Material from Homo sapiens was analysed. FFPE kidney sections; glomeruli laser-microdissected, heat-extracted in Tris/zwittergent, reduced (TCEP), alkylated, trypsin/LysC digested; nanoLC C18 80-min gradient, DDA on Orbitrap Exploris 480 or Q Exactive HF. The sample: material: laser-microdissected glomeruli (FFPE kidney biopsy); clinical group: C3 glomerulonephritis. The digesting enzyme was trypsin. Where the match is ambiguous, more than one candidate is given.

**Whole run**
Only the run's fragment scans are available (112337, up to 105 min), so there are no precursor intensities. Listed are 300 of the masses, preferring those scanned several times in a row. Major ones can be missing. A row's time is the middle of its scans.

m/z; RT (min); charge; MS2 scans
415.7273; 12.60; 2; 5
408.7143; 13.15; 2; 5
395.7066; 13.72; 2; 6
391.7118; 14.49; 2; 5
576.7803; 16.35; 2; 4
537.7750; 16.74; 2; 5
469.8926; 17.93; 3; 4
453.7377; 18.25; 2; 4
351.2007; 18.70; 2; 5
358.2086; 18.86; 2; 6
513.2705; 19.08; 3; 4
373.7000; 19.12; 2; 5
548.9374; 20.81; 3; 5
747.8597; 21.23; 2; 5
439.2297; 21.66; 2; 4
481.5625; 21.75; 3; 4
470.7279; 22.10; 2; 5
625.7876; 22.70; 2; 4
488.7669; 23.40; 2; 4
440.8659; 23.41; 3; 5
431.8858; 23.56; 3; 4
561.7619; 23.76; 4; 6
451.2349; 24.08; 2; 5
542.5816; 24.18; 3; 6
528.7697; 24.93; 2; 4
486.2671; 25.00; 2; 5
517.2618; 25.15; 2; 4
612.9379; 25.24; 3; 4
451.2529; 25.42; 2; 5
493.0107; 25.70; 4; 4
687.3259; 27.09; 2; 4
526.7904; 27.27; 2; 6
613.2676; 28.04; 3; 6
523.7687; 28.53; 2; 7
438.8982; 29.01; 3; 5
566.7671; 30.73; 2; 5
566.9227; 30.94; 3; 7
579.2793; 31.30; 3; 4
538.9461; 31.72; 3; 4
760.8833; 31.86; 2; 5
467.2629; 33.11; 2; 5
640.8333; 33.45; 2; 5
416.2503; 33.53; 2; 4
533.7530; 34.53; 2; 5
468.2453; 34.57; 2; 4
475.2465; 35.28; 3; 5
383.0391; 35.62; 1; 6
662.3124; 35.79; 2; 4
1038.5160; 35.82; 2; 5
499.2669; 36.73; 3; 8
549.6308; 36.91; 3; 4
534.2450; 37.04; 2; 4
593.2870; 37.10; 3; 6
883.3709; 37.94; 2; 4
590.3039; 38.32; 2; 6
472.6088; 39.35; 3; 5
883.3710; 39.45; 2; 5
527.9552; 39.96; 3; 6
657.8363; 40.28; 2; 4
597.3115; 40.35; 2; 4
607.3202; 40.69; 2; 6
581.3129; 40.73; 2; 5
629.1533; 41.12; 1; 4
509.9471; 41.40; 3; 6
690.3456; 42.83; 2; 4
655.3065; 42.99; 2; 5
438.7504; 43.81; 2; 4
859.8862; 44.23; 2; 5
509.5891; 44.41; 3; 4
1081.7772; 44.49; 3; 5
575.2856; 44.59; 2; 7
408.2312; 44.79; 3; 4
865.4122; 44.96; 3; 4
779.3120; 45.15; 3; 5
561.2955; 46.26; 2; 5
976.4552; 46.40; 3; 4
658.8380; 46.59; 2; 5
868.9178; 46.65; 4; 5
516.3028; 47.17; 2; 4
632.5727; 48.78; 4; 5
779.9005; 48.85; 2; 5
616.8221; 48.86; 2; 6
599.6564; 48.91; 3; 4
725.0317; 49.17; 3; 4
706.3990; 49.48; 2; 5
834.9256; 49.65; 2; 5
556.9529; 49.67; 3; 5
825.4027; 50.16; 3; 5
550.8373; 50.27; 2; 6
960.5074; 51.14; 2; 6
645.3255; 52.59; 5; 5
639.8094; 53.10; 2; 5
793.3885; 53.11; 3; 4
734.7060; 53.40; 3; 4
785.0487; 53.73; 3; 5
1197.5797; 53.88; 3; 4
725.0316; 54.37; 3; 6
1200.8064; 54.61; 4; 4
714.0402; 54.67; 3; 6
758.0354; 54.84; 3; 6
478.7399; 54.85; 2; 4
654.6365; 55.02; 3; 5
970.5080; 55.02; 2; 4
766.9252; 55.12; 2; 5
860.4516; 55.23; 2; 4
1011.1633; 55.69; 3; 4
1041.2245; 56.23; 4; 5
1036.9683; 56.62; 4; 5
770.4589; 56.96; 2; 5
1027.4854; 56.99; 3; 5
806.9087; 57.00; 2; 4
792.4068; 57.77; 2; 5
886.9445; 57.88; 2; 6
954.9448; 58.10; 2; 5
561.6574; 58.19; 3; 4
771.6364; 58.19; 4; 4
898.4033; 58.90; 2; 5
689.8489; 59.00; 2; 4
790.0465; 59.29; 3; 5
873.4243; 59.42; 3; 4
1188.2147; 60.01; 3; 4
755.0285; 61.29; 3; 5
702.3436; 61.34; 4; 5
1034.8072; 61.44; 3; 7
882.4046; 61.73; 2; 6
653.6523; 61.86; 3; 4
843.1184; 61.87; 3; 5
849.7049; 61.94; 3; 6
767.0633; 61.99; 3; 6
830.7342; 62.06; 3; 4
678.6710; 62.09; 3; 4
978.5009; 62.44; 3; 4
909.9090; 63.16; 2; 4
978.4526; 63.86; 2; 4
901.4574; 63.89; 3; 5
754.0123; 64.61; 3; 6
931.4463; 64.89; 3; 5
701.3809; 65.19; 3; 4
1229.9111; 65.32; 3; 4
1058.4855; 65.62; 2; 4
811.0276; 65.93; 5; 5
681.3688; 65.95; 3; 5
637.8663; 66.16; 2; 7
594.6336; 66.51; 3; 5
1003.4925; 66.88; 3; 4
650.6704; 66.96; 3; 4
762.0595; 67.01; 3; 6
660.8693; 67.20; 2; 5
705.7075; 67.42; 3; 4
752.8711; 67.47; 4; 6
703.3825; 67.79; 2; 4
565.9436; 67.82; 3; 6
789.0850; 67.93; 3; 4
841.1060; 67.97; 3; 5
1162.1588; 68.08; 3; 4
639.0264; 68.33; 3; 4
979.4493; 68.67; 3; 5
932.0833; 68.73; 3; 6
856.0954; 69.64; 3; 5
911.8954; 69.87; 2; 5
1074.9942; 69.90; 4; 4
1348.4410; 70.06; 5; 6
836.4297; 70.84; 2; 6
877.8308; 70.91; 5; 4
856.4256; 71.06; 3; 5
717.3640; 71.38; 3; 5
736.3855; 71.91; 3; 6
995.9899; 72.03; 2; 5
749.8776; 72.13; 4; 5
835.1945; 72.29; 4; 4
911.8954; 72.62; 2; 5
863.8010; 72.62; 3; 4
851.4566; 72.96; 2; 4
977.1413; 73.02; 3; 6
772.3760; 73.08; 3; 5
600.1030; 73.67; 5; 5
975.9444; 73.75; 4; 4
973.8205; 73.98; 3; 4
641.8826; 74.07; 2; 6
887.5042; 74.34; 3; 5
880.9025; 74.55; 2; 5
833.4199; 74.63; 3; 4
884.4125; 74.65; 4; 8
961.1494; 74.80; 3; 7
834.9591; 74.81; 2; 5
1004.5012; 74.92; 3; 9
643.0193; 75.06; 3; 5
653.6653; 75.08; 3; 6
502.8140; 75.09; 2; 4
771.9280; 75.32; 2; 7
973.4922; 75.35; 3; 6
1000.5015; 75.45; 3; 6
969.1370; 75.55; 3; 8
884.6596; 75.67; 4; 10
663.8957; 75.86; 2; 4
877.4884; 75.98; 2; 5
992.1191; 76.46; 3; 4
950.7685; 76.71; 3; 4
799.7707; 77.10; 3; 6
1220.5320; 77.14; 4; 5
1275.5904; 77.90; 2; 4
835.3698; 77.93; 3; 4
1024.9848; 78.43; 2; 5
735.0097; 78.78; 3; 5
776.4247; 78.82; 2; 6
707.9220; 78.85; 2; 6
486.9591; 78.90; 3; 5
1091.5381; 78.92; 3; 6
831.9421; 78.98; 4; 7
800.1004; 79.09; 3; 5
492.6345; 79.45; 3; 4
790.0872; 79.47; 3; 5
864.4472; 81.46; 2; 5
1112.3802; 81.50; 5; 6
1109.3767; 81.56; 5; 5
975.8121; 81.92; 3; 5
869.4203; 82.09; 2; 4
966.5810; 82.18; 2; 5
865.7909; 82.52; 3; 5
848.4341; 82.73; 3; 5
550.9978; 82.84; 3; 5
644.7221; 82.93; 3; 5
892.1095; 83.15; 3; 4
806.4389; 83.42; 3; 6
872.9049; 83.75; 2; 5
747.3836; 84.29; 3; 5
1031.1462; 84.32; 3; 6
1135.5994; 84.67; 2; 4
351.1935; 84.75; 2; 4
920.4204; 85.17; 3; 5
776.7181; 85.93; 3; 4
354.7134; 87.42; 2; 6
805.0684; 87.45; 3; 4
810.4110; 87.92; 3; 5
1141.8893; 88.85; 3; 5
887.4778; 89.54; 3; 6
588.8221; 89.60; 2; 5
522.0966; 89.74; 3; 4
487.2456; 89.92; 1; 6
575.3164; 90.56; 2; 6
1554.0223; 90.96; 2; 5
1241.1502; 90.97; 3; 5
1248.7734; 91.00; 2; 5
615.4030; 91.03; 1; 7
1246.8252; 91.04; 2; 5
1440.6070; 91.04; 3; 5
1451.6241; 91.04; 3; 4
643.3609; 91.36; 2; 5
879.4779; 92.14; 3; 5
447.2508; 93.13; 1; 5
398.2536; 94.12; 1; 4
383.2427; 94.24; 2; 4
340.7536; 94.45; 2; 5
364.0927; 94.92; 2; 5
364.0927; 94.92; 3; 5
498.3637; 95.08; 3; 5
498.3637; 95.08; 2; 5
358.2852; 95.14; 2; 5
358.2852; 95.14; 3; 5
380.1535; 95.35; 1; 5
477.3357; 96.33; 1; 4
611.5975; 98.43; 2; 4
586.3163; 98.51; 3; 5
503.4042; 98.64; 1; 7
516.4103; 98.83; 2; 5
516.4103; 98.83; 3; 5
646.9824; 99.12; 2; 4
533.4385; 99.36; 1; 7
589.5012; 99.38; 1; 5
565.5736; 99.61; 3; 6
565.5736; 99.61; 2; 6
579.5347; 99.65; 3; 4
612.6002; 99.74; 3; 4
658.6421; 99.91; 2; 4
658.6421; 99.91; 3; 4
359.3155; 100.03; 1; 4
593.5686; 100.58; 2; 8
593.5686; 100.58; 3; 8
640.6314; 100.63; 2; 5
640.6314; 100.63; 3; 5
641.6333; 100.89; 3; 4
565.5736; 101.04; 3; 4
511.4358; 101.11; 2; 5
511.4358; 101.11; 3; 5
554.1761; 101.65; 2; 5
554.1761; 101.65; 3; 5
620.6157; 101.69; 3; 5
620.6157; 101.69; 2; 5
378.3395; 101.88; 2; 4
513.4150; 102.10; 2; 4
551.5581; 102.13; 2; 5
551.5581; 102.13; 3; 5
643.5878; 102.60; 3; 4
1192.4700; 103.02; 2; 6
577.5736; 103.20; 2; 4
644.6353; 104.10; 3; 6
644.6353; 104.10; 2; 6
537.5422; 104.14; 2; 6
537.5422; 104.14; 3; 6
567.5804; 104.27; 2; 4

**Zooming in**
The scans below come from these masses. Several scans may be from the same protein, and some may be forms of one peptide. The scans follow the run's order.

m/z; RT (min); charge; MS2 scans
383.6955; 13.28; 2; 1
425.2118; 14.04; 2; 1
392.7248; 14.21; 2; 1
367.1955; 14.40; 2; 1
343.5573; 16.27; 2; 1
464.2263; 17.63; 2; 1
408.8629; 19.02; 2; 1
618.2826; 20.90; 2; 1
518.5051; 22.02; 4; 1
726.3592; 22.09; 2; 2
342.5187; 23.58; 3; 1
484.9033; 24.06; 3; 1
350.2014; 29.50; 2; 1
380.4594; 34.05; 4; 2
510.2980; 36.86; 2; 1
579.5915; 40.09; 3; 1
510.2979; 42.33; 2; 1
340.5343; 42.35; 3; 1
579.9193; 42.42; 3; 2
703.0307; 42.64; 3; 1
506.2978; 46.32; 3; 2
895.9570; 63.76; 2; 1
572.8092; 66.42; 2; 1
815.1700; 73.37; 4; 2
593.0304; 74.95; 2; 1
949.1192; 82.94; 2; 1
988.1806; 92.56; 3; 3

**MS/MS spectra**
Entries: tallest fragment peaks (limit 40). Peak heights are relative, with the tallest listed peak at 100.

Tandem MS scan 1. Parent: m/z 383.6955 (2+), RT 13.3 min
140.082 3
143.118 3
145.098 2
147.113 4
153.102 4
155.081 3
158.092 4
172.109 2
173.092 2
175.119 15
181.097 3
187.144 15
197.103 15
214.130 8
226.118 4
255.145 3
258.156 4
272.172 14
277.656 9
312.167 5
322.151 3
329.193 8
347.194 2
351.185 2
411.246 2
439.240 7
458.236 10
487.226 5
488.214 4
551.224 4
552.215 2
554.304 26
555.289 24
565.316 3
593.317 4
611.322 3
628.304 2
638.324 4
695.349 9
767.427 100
Possible peptides:
1. AGT[Dehydrated]PGEPR | fairly confident
Protein: Podocin (NPHS2, Q9NP85)
Annotation: 158.092: y1-NH3, 175.119: y1, 255.145: y2-NH3, 272.172: y2, 458.236: y4, 555.289: y5, 638.324: y6, 695.349: y7

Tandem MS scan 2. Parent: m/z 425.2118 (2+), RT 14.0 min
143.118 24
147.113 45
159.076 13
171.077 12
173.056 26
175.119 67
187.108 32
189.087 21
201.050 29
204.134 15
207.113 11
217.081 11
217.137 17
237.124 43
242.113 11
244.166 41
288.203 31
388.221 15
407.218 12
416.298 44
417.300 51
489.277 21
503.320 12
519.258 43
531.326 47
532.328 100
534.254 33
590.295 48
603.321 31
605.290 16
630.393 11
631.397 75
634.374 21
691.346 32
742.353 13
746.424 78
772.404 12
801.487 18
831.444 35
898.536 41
Possible peptides:
1. ASTAMGSPK | confident
Protein: a variant or close relative of Tenascin (TNC, P24821)
Annotation: 147.113: y1, 159.076: b2, 242.113: b3-H2O, 244.166: y2, 388.221: y4, 519.258: y5, 590.295: y6, 691.346: y7

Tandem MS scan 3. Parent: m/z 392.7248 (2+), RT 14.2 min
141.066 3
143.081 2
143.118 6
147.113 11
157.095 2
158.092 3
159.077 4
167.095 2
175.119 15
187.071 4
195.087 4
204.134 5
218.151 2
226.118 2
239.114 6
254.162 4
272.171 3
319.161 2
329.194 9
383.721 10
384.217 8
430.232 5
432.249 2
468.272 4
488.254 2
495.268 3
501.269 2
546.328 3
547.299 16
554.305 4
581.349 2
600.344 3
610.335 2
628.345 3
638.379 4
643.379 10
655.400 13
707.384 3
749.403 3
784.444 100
Possible peptides:
1. EGLRGPR | fairly confident
Protein: Collagen alpha-2(I) chain (COL1A2, P08123)
Annotation: 158.092: y1-NH3, 159.077: a2, 175.119: y1, 187.071: b2, 254.162: y2-H2O, 272.171: y2, 329.194: y3, 383.721: precursor-H2O 2+, 468.272: y4-NH3, 495.268: b5-H2O, 581.349: y5-NH3, 610.335: b6, 638.379: y6-NH3, 655.400: y6, 784.444: precursor

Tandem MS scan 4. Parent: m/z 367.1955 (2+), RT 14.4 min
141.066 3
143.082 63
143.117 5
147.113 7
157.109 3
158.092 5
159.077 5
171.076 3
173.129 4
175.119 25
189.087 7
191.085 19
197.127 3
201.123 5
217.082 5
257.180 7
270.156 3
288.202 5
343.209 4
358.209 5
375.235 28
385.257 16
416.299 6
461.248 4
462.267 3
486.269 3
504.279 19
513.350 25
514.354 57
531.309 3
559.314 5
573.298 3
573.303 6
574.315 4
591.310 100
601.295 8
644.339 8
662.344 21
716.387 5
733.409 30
Possible peptides:
1. AASESLR | fairly confident
Protein: Podocin (NPHS2, Q9NP85) (or a close relative)
Annotation: 141.066: int AS-H2O, 143.082: b2, 157.109: y1-H2O, 158.092: y1-NH3, 159.077: int AS, 173.129: int SL-CO, 175.119: y1, 189.087: int SE-CO, 201.123: int SL, 217.082: int SE, 288.202: y2, 358.209: y3-NH3, 375.235: y3, 486.269: y4-H2O, 504.279: y4, 573.298: y5-H2O, 591.310: y5, 644.339: y6-H2O, 662.344: y6

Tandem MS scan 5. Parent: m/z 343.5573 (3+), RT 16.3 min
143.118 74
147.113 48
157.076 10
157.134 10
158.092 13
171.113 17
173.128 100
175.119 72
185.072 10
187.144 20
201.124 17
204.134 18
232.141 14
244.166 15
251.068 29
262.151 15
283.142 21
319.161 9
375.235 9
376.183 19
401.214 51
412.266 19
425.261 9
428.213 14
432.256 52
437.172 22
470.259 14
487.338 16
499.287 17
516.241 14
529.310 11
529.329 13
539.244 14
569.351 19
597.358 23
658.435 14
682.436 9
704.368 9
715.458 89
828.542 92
Possible peptides:
1. RTILIERK | tentative
Protein: Coiled-coil domain-containing protein 40 (CCDC40, Q4G0X9), if the peptide is right
Annotation: 147.113: y1, 432.256: y3, 658.435: y5

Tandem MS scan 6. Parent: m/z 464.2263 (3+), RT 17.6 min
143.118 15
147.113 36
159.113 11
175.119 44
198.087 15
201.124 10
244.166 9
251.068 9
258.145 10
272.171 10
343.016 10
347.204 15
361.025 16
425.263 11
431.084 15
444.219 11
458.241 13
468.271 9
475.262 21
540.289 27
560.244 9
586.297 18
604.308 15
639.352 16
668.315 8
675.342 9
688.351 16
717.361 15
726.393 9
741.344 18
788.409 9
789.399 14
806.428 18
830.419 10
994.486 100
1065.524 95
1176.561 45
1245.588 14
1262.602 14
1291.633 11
Possible peptides:
1. GAS[Dehydrated]QAGMTGYGRPR | fairly confident
Protein: Transgelin (TAGLN, Q01995)
Annotation: 175.119: y1, 198.087: b3, 272.171: y2, 468.271: y4-NH3, 688.351: y6-NH3, 788.409: y7-H2O, 789.399: y7-NH3, 806.428: y7, 994.486: y9, 1065.524: y10, 1176.561: y11-NH3, 1245.588: y12-NH3, 1262.602: y12

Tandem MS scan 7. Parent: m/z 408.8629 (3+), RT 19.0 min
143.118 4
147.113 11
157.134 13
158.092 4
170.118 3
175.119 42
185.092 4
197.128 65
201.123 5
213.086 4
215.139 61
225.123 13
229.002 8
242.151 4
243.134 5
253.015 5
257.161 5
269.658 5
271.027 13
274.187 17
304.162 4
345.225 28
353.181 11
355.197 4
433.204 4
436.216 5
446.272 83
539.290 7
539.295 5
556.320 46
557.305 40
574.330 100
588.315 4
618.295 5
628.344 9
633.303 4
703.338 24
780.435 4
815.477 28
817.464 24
Possible peptides:
1. K[Methyl]YDEELEER | doubtful
Protein: Transgelin (TAGLN, Q01995), if the peptide is right
Annotation: 158.092: y1-NH3, 175.119: y1, 304.162: y2, 433.204: y3

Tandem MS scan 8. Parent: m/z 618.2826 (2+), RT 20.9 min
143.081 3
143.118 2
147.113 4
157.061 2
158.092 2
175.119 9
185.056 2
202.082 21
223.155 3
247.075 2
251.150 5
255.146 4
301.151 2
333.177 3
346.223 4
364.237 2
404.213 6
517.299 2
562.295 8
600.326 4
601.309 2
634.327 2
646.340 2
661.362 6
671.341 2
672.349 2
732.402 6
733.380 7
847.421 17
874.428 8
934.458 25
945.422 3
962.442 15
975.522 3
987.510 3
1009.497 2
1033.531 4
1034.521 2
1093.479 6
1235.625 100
Possible peptides:
1. AAMDNSEIAGEK | confident
Protein: MICOS complex subunit MIC60 (IMMT, Q16891)
Annotation: 143.081: b2, 147.113: y1, 333.177: y3, 404.213: y4, 517.299: y5, 646.340: y6, 847.421: y8, 945.422: y9-NH3, 962.442: y9, 1093.479: y10

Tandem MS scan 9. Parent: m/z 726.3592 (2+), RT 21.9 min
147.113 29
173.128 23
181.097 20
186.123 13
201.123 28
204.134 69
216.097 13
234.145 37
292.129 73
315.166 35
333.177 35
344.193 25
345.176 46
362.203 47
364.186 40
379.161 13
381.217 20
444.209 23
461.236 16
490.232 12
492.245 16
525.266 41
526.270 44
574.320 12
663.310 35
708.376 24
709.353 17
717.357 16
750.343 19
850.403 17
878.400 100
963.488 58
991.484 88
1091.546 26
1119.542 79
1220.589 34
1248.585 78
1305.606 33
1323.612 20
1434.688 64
Possible peptides:
1. REFTESQLQEGK | confident
Protein: Transgelin (TAGLN, Q01995)
Annotation: 147.113: y1, 186.123: y2-H2O, 204.134: y2, 216.097: int SQ, 315.166: y3-H2O, 333.177: y3, 444.209: y4-NH3, 461.236: y4, 574.320: y5, 663.310: b5, 717.357: precursor-H2O 2+, 750.343: b6, 850.403: a7, 878.400: b7, 963.488: a8, 991.484: b8, 1091.546: a9, 1119.542: b9, 1220.589: a10, 1248.585: b10, 1305.606: b11

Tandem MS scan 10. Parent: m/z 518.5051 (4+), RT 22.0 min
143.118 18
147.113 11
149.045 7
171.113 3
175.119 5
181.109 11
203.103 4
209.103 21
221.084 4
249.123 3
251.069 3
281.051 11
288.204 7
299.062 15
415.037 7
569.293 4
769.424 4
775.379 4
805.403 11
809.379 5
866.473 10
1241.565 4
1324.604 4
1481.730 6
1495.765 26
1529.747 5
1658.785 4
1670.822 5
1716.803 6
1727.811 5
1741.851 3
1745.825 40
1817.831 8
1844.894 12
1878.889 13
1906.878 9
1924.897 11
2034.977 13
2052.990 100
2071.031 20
Possible peptides: unassigned

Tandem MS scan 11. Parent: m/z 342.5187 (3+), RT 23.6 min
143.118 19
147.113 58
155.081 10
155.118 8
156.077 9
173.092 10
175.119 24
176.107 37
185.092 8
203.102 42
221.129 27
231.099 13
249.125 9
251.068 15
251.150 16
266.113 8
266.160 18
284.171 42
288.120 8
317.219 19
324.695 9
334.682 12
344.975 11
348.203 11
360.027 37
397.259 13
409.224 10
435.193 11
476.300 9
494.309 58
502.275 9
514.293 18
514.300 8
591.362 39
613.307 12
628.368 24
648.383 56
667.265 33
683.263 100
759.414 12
Possible peptides:
1. FTEGPPLHK | confident
Protein: Matrix metalloproteinase-9 (MMP9, P14780)
Annotation: 147.113: y1, 221.129: a2, 249.125: b2, 266.160: y2-H2O, 284.171: y2, 288.120: int TEG, 324.695: y6 2+, 348.203: int PLH, 397.259: y3, 435.193: b4, 476.300: y4-H2O, 494.309: y4, 591.362: y5, 648.383: y6, 759.414: y7-H2O

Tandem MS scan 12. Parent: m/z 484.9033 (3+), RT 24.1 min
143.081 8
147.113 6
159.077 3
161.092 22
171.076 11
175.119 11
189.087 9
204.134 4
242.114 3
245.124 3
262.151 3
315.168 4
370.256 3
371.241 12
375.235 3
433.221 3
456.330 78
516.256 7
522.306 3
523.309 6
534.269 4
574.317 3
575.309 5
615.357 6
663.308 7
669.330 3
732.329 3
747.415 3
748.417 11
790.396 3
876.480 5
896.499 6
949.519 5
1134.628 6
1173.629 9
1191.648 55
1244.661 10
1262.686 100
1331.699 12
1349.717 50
Relative to scan 9, this peptide measures about 0.98 Da heavier. Recurring here: scan 9's b5, y1 and y2. Moved by the same mass: scan 9's y5 to 575.309.
Possible peptides:
1. REFTESQLQ[Deamidated]EGK | leaning
2. REFTESQ[Deamidated]LQEGK | doubtful
Protein: Transgelin (TAGLN, Q01995)
Annotation (first sequence): 147.113: y1, 204.134: y2, 315.168: y3-H2O, 433.221: b3, 516.256: b4-H2O, 534.269: b4, 575.309: y5, 663.308: b5, 732.329: b6-H2O, 790.396: y7

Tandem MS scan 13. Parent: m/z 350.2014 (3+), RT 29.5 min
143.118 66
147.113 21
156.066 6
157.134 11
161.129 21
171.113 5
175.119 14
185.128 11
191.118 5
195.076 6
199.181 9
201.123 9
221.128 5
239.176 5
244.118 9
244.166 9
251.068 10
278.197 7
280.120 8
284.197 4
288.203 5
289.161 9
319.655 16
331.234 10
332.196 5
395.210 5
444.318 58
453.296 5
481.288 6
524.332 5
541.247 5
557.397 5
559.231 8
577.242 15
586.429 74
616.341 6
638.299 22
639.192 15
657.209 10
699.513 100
Possible peptides:
1. IIALPHDNR | leaning
Protein: WD repeat-containing protein 37 (WDR37, Q9Y2I8), if the peptide is right
Annotation: 175.119: y1, 199.181: a2, 289.161: y2, 319.655: y5 2+, 541.247: y4, 638.299: y5

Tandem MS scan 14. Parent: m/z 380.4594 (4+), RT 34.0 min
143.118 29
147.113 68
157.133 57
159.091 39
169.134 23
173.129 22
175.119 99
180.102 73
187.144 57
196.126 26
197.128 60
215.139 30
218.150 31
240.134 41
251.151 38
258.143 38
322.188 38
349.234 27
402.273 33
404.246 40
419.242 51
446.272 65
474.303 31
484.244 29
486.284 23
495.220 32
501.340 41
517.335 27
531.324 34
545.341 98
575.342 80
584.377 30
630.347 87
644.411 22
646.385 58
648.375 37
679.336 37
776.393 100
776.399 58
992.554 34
Possible peptides:
1. PALHIEDLPEKEK | fairly confident
Protein: Guanine nucleotide-binding protein G(I)/G(S)/G(O) subunit gamma-11 (GNG11, P61952)
Annotation: 147.113: y1, 258.143: y2-H2O, 322.188: int ALH, 404.246: y3, 419.242: b4, 484.244: int PEKE, 495.220: int HIED, 630.347: y5, 776.393: b7

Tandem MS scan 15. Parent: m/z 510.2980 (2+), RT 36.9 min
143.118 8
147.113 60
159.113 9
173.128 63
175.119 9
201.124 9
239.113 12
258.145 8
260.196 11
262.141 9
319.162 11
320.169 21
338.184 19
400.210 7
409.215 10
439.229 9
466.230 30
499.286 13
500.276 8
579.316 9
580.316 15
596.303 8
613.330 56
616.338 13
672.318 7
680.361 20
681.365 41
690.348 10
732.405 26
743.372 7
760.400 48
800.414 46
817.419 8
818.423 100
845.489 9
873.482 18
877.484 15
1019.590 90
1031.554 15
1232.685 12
Possible peptides:
1. K[Methyl]DLQNFLK | fairly confident
Protein: Protein S100-A9 (S100A9, P06702)
Annotation: 147.113: y1, 258.145: b2, 260.196: y2, 499.286: b4, 596.303: b5-NH3, 613.330: b5, 732.405: a6, 743.372: b6-NH3, 760.400: b6, 845.489: a7, 873.482: b7, 877.484: y7, 1019.590: precursor

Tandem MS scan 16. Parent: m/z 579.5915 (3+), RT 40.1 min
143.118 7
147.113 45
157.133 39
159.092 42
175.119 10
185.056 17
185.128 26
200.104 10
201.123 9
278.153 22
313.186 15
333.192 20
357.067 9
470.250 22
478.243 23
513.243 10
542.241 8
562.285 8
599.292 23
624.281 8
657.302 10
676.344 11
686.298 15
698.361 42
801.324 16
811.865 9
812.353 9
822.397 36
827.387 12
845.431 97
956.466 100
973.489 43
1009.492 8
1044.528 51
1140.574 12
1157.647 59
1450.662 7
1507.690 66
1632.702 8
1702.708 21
Possible peptides:
1. NDGHYRGDPNWFMK | confident
Protein: Transgelin (TAGLN, Q01995)
Annotation: 147.113: y1, 159.092: imm W, 278.153: y2, 657.302: y10 2+, 811.865: y13 2+, 822.397: y6, 1450.662: y11, 1507.690: y12
Apparently also in the isolation window: LAQFVEHWK [z=2] - 185.128: b2, 313.186: b3, 333.192: y2, 470.250: y3, 599.292: y4, 698.361: y5, 845.431: y6, 973.489: y7, 1044.528: y8

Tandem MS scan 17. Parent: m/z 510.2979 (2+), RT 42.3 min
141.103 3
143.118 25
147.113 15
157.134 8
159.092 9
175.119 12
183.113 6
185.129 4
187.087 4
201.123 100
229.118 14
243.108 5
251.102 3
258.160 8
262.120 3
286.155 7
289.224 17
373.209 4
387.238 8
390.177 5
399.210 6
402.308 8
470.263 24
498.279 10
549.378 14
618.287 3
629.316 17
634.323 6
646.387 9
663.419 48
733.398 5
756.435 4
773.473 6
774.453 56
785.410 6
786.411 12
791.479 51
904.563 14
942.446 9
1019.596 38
Possible peptides:
1. DLQNFLK[Methyl]K | fairly confident
Protein: Protein S100-A9 (S100A9, P06702)
Annotation: 147.113: y1, 201.123: a2, 229.118: b2, 243.108: int QN, 262.120: int NF, 289.224: y2, 390.177: int QNF, 402.308: y3, 549.378: y4, 618.287: b5, 646.387: y5-NH3, 663.419: y5, 774.453: y6-NH3, 791.479: y6, 904.563: y7, 1019.596: precursor

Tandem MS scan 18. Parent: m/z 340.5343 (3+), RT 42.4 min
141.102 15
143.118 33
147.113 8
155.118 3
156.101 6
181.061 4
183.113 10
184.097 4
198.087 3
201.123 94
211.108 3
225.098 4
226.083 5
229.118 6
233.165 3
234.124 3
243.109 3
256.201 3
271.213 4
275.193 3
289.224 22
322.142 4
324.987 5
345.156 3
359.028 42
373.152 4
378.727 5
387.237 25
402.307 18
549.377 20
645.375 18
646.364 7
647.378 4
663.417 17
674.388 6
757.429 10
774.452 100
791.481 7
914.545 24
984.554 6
The same neutral mass as scan 17, at another charge and at about the same time. Recurring here: scan 17's b2, y1, y2, y3, y4, y5 and y6.
Possible peptides:
1. DLQNFLK[Methyl]K | fairly confident
2. DLQNFLKK[Methyl] | doubtful
Protein: Protein S100-A9 (S100A9, P06702)
Annotation (first sequence): 147.113: y1, 201.123: a2, 211.108: b2-H2O, 229.118: b2, 243.109: int QN, 256.201: int LK[Methyl], 271.213: y2-H2O, 275.193: y4 2+, 289.224: y2, 402.307: y3, 549.377: y4, 663.417: y5, 774.452: y6-NH3, 791.481: y6

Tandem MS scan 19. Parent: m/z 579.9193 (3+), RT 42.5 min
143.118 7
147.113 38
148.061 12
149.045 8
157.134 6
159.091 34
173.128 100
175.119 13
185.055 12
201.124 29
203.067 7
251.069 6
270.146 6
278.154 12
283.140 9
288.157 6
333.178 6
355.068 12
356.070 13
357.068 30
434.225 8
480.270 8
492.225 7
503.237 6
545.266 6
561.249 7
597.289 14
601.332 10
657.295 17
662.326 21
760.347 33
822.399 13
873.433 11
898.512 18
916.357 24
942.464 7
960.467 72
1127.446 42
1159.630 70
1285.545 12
Possible peptides:
1. N[Deamidated]DGHYRGDPNWFMK | tentative
Protein: Transgelin (TAGLN, Q01995), if the peptide is right
Annotation: 147.113: y1, 159.091: imm W, 203.067: a2, 278.154: y2, 492.225: int YRGD, 503.237: y12 3+, 822.399: y6, 916.357: b8, 1127.446: b10

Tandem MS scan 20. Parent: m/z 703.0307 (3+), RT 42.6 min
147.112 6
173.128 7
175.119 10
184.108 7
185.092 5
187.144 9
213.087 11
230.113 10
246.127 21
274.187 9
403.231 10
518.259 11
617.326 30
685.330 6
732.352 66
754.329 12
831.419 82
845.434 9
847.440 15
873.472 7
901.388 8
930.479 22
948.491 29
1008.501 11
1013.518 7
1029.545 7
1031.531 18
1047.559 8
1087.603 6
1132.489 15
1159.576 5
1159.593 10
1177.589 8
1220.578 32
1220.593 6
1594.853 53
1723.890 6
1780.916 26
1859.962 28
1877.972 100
Possible peptides:
1. AGTPGEPRAPAATVVDVDEVR | confident
Protein: Podocin (NPHS2, Q9NP85)
Annotation: 175.119: y1, 230.113: b3, 274.187: y2, 403.231: y3, 518.259: y4, 617.326: y5, 732.352: y6, 831.419: y7, 1013.518: y9-H2O, 1031.531: y9, 1159.593: b13-H2O, 1177.589: b13, 1594.853: y15, 1723.890: y16, 1780.916: y17, 1859.962: y18-H2O, 1877.972: y18

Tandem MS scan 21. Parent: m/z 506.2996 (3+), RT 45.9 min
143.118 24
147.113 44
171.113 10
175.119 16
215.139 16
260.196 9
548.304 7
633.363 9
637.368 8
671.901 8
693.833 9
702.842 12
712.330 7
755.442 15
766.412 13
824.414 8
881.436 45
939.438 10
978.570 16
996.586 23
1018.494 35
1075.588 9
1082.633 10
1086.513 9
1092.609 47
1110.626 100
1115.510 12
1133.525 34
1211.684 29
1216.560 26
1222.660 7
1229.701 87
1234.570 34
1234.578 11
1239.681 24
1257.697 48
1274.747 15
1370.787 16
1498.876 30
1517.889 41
Compared with scan 15, the neutral mass is about 497.30 Da heavier. Shared peaks include that scan's y1 and y2. Shifted by that mass: that scan's b2 to 755.442 (b6 here), b4 to 996.586 (b8 here), b5 to 1110.626 (b9 here), b6 to 1257.697 (b10 here), b7 to 1370.787 (b11 here).
Possible peptides:
1. ELVRK[Methyl]DLQNFLK | leaning
2. ELVR[Methyl]KDLQNFLK | doubtful
3. E[Methyl]LVRKDLQNFLK | doubtful
4. ELVRKD[Methyl]LQNFLK | doubtful
Protein: Protein S100-A9 (S100A9, P06702)
Annotation (first sequence): 147.113: y1, 215.139: a2, 260.196: y2, 755.442: b6, 978.570: b8-H2O, 996.586: b8, 1082.633: a9, 1092.609: b9-H2O, 1110.626: b9, 1229.701: a10, 1239.681: b10-H2O, 1257.697: b10, 1274.747: y10, 1370.787: b11

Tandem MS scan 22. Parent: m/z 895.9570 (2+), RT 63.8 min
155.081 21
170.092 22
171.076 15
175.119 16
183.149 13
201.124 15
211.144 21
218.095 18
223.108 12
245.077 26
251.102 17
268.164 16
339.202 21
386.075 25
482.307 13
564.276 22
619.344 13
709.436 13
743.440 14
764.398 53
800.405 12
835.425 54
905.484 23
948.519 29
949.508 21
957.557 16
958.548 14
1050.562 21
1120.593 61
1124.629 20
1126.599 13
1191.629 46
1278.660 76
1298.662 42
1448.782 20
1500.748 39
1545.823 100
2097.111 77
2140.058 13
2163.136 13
Possible peptides:
1. NMPGLSAATLASLGGTSSR | confident
Protein: Leucine-rich repeat flightless-interacting protein 1 (LRRFIP1, Q32MZ4)
Annotation: 155.081: int PG, 175.119: y1, 201.124: int LS, 218.095: a2, 268.164: int PGL, 564.276: y6, 764.398: y8, 835.425: y9, 948.519: y10, 1120.593: y12, 1191.629: y13, 1278.660: y14, 1448.782: y16, 1545.823: y17

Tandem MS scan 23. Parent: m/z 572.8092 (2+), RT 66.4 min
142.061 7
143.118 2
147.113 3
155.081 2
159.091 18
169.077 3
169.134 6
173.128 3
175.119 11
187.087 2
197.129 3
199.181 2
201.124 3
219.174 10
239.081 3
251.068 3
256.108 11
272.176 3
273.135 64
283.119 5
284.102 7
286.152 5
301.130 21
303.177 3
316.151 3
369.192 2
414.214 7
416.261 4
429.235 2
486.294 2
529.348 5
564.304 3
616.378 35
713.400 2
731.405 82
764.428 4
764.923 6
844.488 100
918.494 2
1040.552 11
Possible peptides:
1. NWIDSIIQR | confident
Protein: Neutrophil elastase (ELANE, P08246)
Annotation: 159.091: imm W, 173.128: int SI-CO, 175.119: y1, 201.124: int SI, 273.135: a2, 283.119: b2-H2O, 284.102: b2-NH3, 286.152: y2-NH3, 301.130: b2, 303.177: y2, 316.151: int IDS, 414.214: b3, 416.261: y3, 429.235: int IDSI, 529.348: y4, 616.378: y5, 713.400: y6-H2O, 731.405: y6, 844.488: y7

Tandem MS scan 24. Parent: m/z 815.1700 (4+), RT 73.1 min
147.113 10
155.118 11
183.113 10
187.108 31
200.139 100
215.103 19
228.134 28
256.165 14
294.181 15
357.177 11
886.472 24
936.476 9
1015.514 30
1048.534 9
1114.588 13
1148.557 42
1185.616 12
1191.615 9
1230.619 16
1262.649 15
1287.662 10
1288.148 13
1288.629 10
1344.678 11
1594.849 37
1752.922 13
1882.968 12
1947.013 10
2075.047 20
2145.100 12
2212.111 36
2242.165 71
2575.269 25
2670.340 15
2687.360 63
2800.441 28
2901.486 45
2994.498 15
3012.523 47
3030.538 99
Possible peptides:
1. NIETIINTFHQYSVK[Methyl]LGHPDTLNQGEFK | leaning
Protein: Protein S100-A9 (S100A9, P06702), if the peptide is right
Annotation: 147.113: y1, 187.108: int SV, 200.139: a2, 228.134: b2, 294.181: y2, 357.177: b3, 936.476: y8, 1048.534: y27 3+, 1148.557: y10, 1230.619: y21 2+, 1947.013: y17, 2075.047: y18, 2212.111: y19, 2670.340: y23-NH3, 2687.360: y23, 2800.441: y24, 2901.486: y25, 3012.523: y26-H2O, 3030.538: y26

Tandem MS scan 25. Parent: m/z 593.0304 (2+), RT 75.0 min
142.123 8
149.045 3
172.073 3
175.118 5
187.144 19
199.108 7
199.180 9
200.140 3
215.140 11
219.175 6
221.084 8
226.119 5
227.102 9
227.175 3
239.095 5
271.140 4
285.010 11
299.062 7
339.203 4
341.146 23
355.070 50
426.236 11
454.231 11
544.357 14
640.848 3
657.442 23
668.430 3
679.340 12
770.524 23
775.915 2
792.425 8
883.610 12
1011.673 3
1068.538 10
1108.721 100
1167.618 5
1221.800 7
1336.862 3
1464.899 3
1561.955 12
Possible peptides: no reliable match

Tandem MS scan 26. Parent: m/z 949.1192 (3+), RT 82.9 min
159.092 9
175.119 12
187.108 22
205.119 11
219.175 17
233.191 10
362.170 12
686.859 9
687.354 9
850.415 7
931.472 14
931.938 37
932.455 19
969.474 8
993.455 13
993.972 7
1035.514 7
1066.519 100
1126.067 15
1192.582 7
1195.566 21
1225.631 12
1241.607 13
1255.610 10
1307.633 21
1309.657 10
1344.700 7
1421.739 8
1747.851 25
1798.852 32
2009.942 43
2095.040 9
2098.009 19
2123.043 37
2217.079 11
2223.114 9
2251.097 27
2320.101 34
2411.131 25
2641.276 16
Possible peptides:
1. RRDTAQQGVVNFPYDDFIQC[Carbamidomethyl]VMSV | fairly confident
Protein: Sorcin (SRI, P30626)
Annotation: 187.108: y2-H2O, 205.119: y2, 686.859: b12 2+, 687.354: b12 2+ isotope, 931.938: b16 2+, 1126.067: b19 2+, 1225.631: b11, 1255.610: b21 2+, 1747.851: b15, 2009.942: b17, 2095.040: a18, 2123.043: b18, 2223.114: a19, 2251.097: b19, 2411.131: b20, 2641.276: b22

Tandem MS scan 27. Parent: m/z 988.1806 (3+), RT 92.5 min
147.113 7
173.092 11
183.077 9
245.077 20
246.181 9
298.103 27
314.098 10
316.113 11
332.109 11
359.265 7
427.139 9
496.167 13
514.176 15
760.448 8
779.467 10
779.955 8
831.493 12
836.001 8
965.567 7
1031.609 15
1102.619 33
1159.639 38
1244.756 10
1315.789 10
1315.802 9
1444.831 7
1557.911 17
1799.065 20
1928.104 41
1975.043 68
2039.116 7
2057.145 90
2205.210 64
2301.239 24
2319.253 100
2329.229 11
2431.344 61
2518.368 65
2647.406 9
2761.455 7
Possible peptides:
1. QADETLDFEEQILEAAKSIAAATSALVK | tentative
Protein: Talin-2 (TLN2, Q9Y4G6), if the peptide is right
Annotation: 147.113: y1, 183.077: b2-NH3, 246.181: y2, 298.103: b3-NH3, 359.265: y3, 831.493: y9, 1031.609: y11

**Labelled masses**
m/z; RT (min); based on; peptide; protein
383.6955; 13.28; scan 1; AGT[Dehydrated]PGEPR; NPHS2
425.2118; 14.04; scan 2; ASTAMGSPK; a variant or close relative of TNC
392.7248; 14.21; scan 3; EGLRGPR; COL1A2
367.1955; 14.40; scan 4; AASESLR; NPHS2 (or a close relative)
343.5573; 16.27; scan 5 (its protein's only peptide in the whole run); RTILIERK (uncertain); CCDC40, if the peptide is right (rests on one peptide)
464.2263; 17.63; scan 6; GAS[Dehydrated]QAGMTGYGRPR; TAGLN
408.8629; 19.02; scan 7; K[Methyl]YDEELEER (only a guess); TAGLN, if the peptide is right
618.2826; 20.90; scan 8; AAMDNSEIAGEK; IMMT
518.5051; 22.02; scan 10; unlabelled; -
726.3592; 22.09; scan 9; REFTESQLQEGK; TAGLN
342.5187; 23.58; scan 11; FTEGPPLHK; MMP9
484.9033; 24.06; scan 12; REFTESQLQ[Deamidated]EGK (site uncertain); TAGLN
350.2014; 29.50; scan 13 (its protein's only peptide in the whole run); IIALPHDNR (uncertain); WDR37, if the peptide is right (rests on one peptide)
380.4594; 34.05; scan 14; PALHIEDLPEKEK; GNG11
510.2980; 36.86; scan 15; K[Methyl]DLQNFLK; S100A9
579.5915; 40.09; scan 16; NDGHYRGDPNWFMK; TAGLN
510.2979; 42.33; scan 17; DLQNFLK[Methyl]K; S100A9
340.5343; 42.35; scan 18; DLQNFLK[Methyl]K (site uncertain); S100A9
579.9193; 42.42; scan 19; N[Deamidated]DGHYRGDPNWFMK (only a guess); TAGLN, if the peptide is right
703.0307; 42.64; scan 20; AGTPGEPRAPAATVVDVDEVR; NPHS2
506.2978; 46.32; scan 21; ELVRK[Methyl]DLQNFLK (site uncertain); S100A9
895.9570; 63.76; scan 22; NMPGLSAATLASLGGTSSR; LRRFIP1
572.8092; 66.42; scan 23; NWIDSIIQR; ELANE
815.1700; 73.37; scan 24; NIETIINTFHQYSVK[Methyl]LGHPDTLNQGEFK (uncertain); S100A9, if the peptide is right
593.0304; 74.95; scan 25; unlabelled; -
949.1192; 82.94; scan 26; RRDTAQQGVVNFPYDDFIQC[Carbamidomethyl]VMSV; SRI
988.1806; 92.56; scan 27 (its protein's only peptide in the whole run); QADETLDFEEQILEAAKSIAAATSALVK (uncertain); TLN2, if the peptide is right (rests on one peptide)

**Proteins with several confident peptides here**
- Scans 1, 4 and 20: 3 peptides of Podocin (NPHS2, Q9NP85). These scans cover residues 51-71 and 300-306 of its 383 residues. 1 of the peptides could also come from a close relative.
- Scans 6, 9, 12 and 16: 3 peptides of Transgelin (TAGLN, Q01995). These scans cover residues 141-154, 161-172 and 184-197 of its 201 residues. Scans 7 and 19 may belong here too.
- Scans 15, 17, 18 and 21: 3 peptides of Protein S100-A9 (S100A9, P06702). These scans cover residues 39-51 of its 114 residues. Scan 24 may belong here too.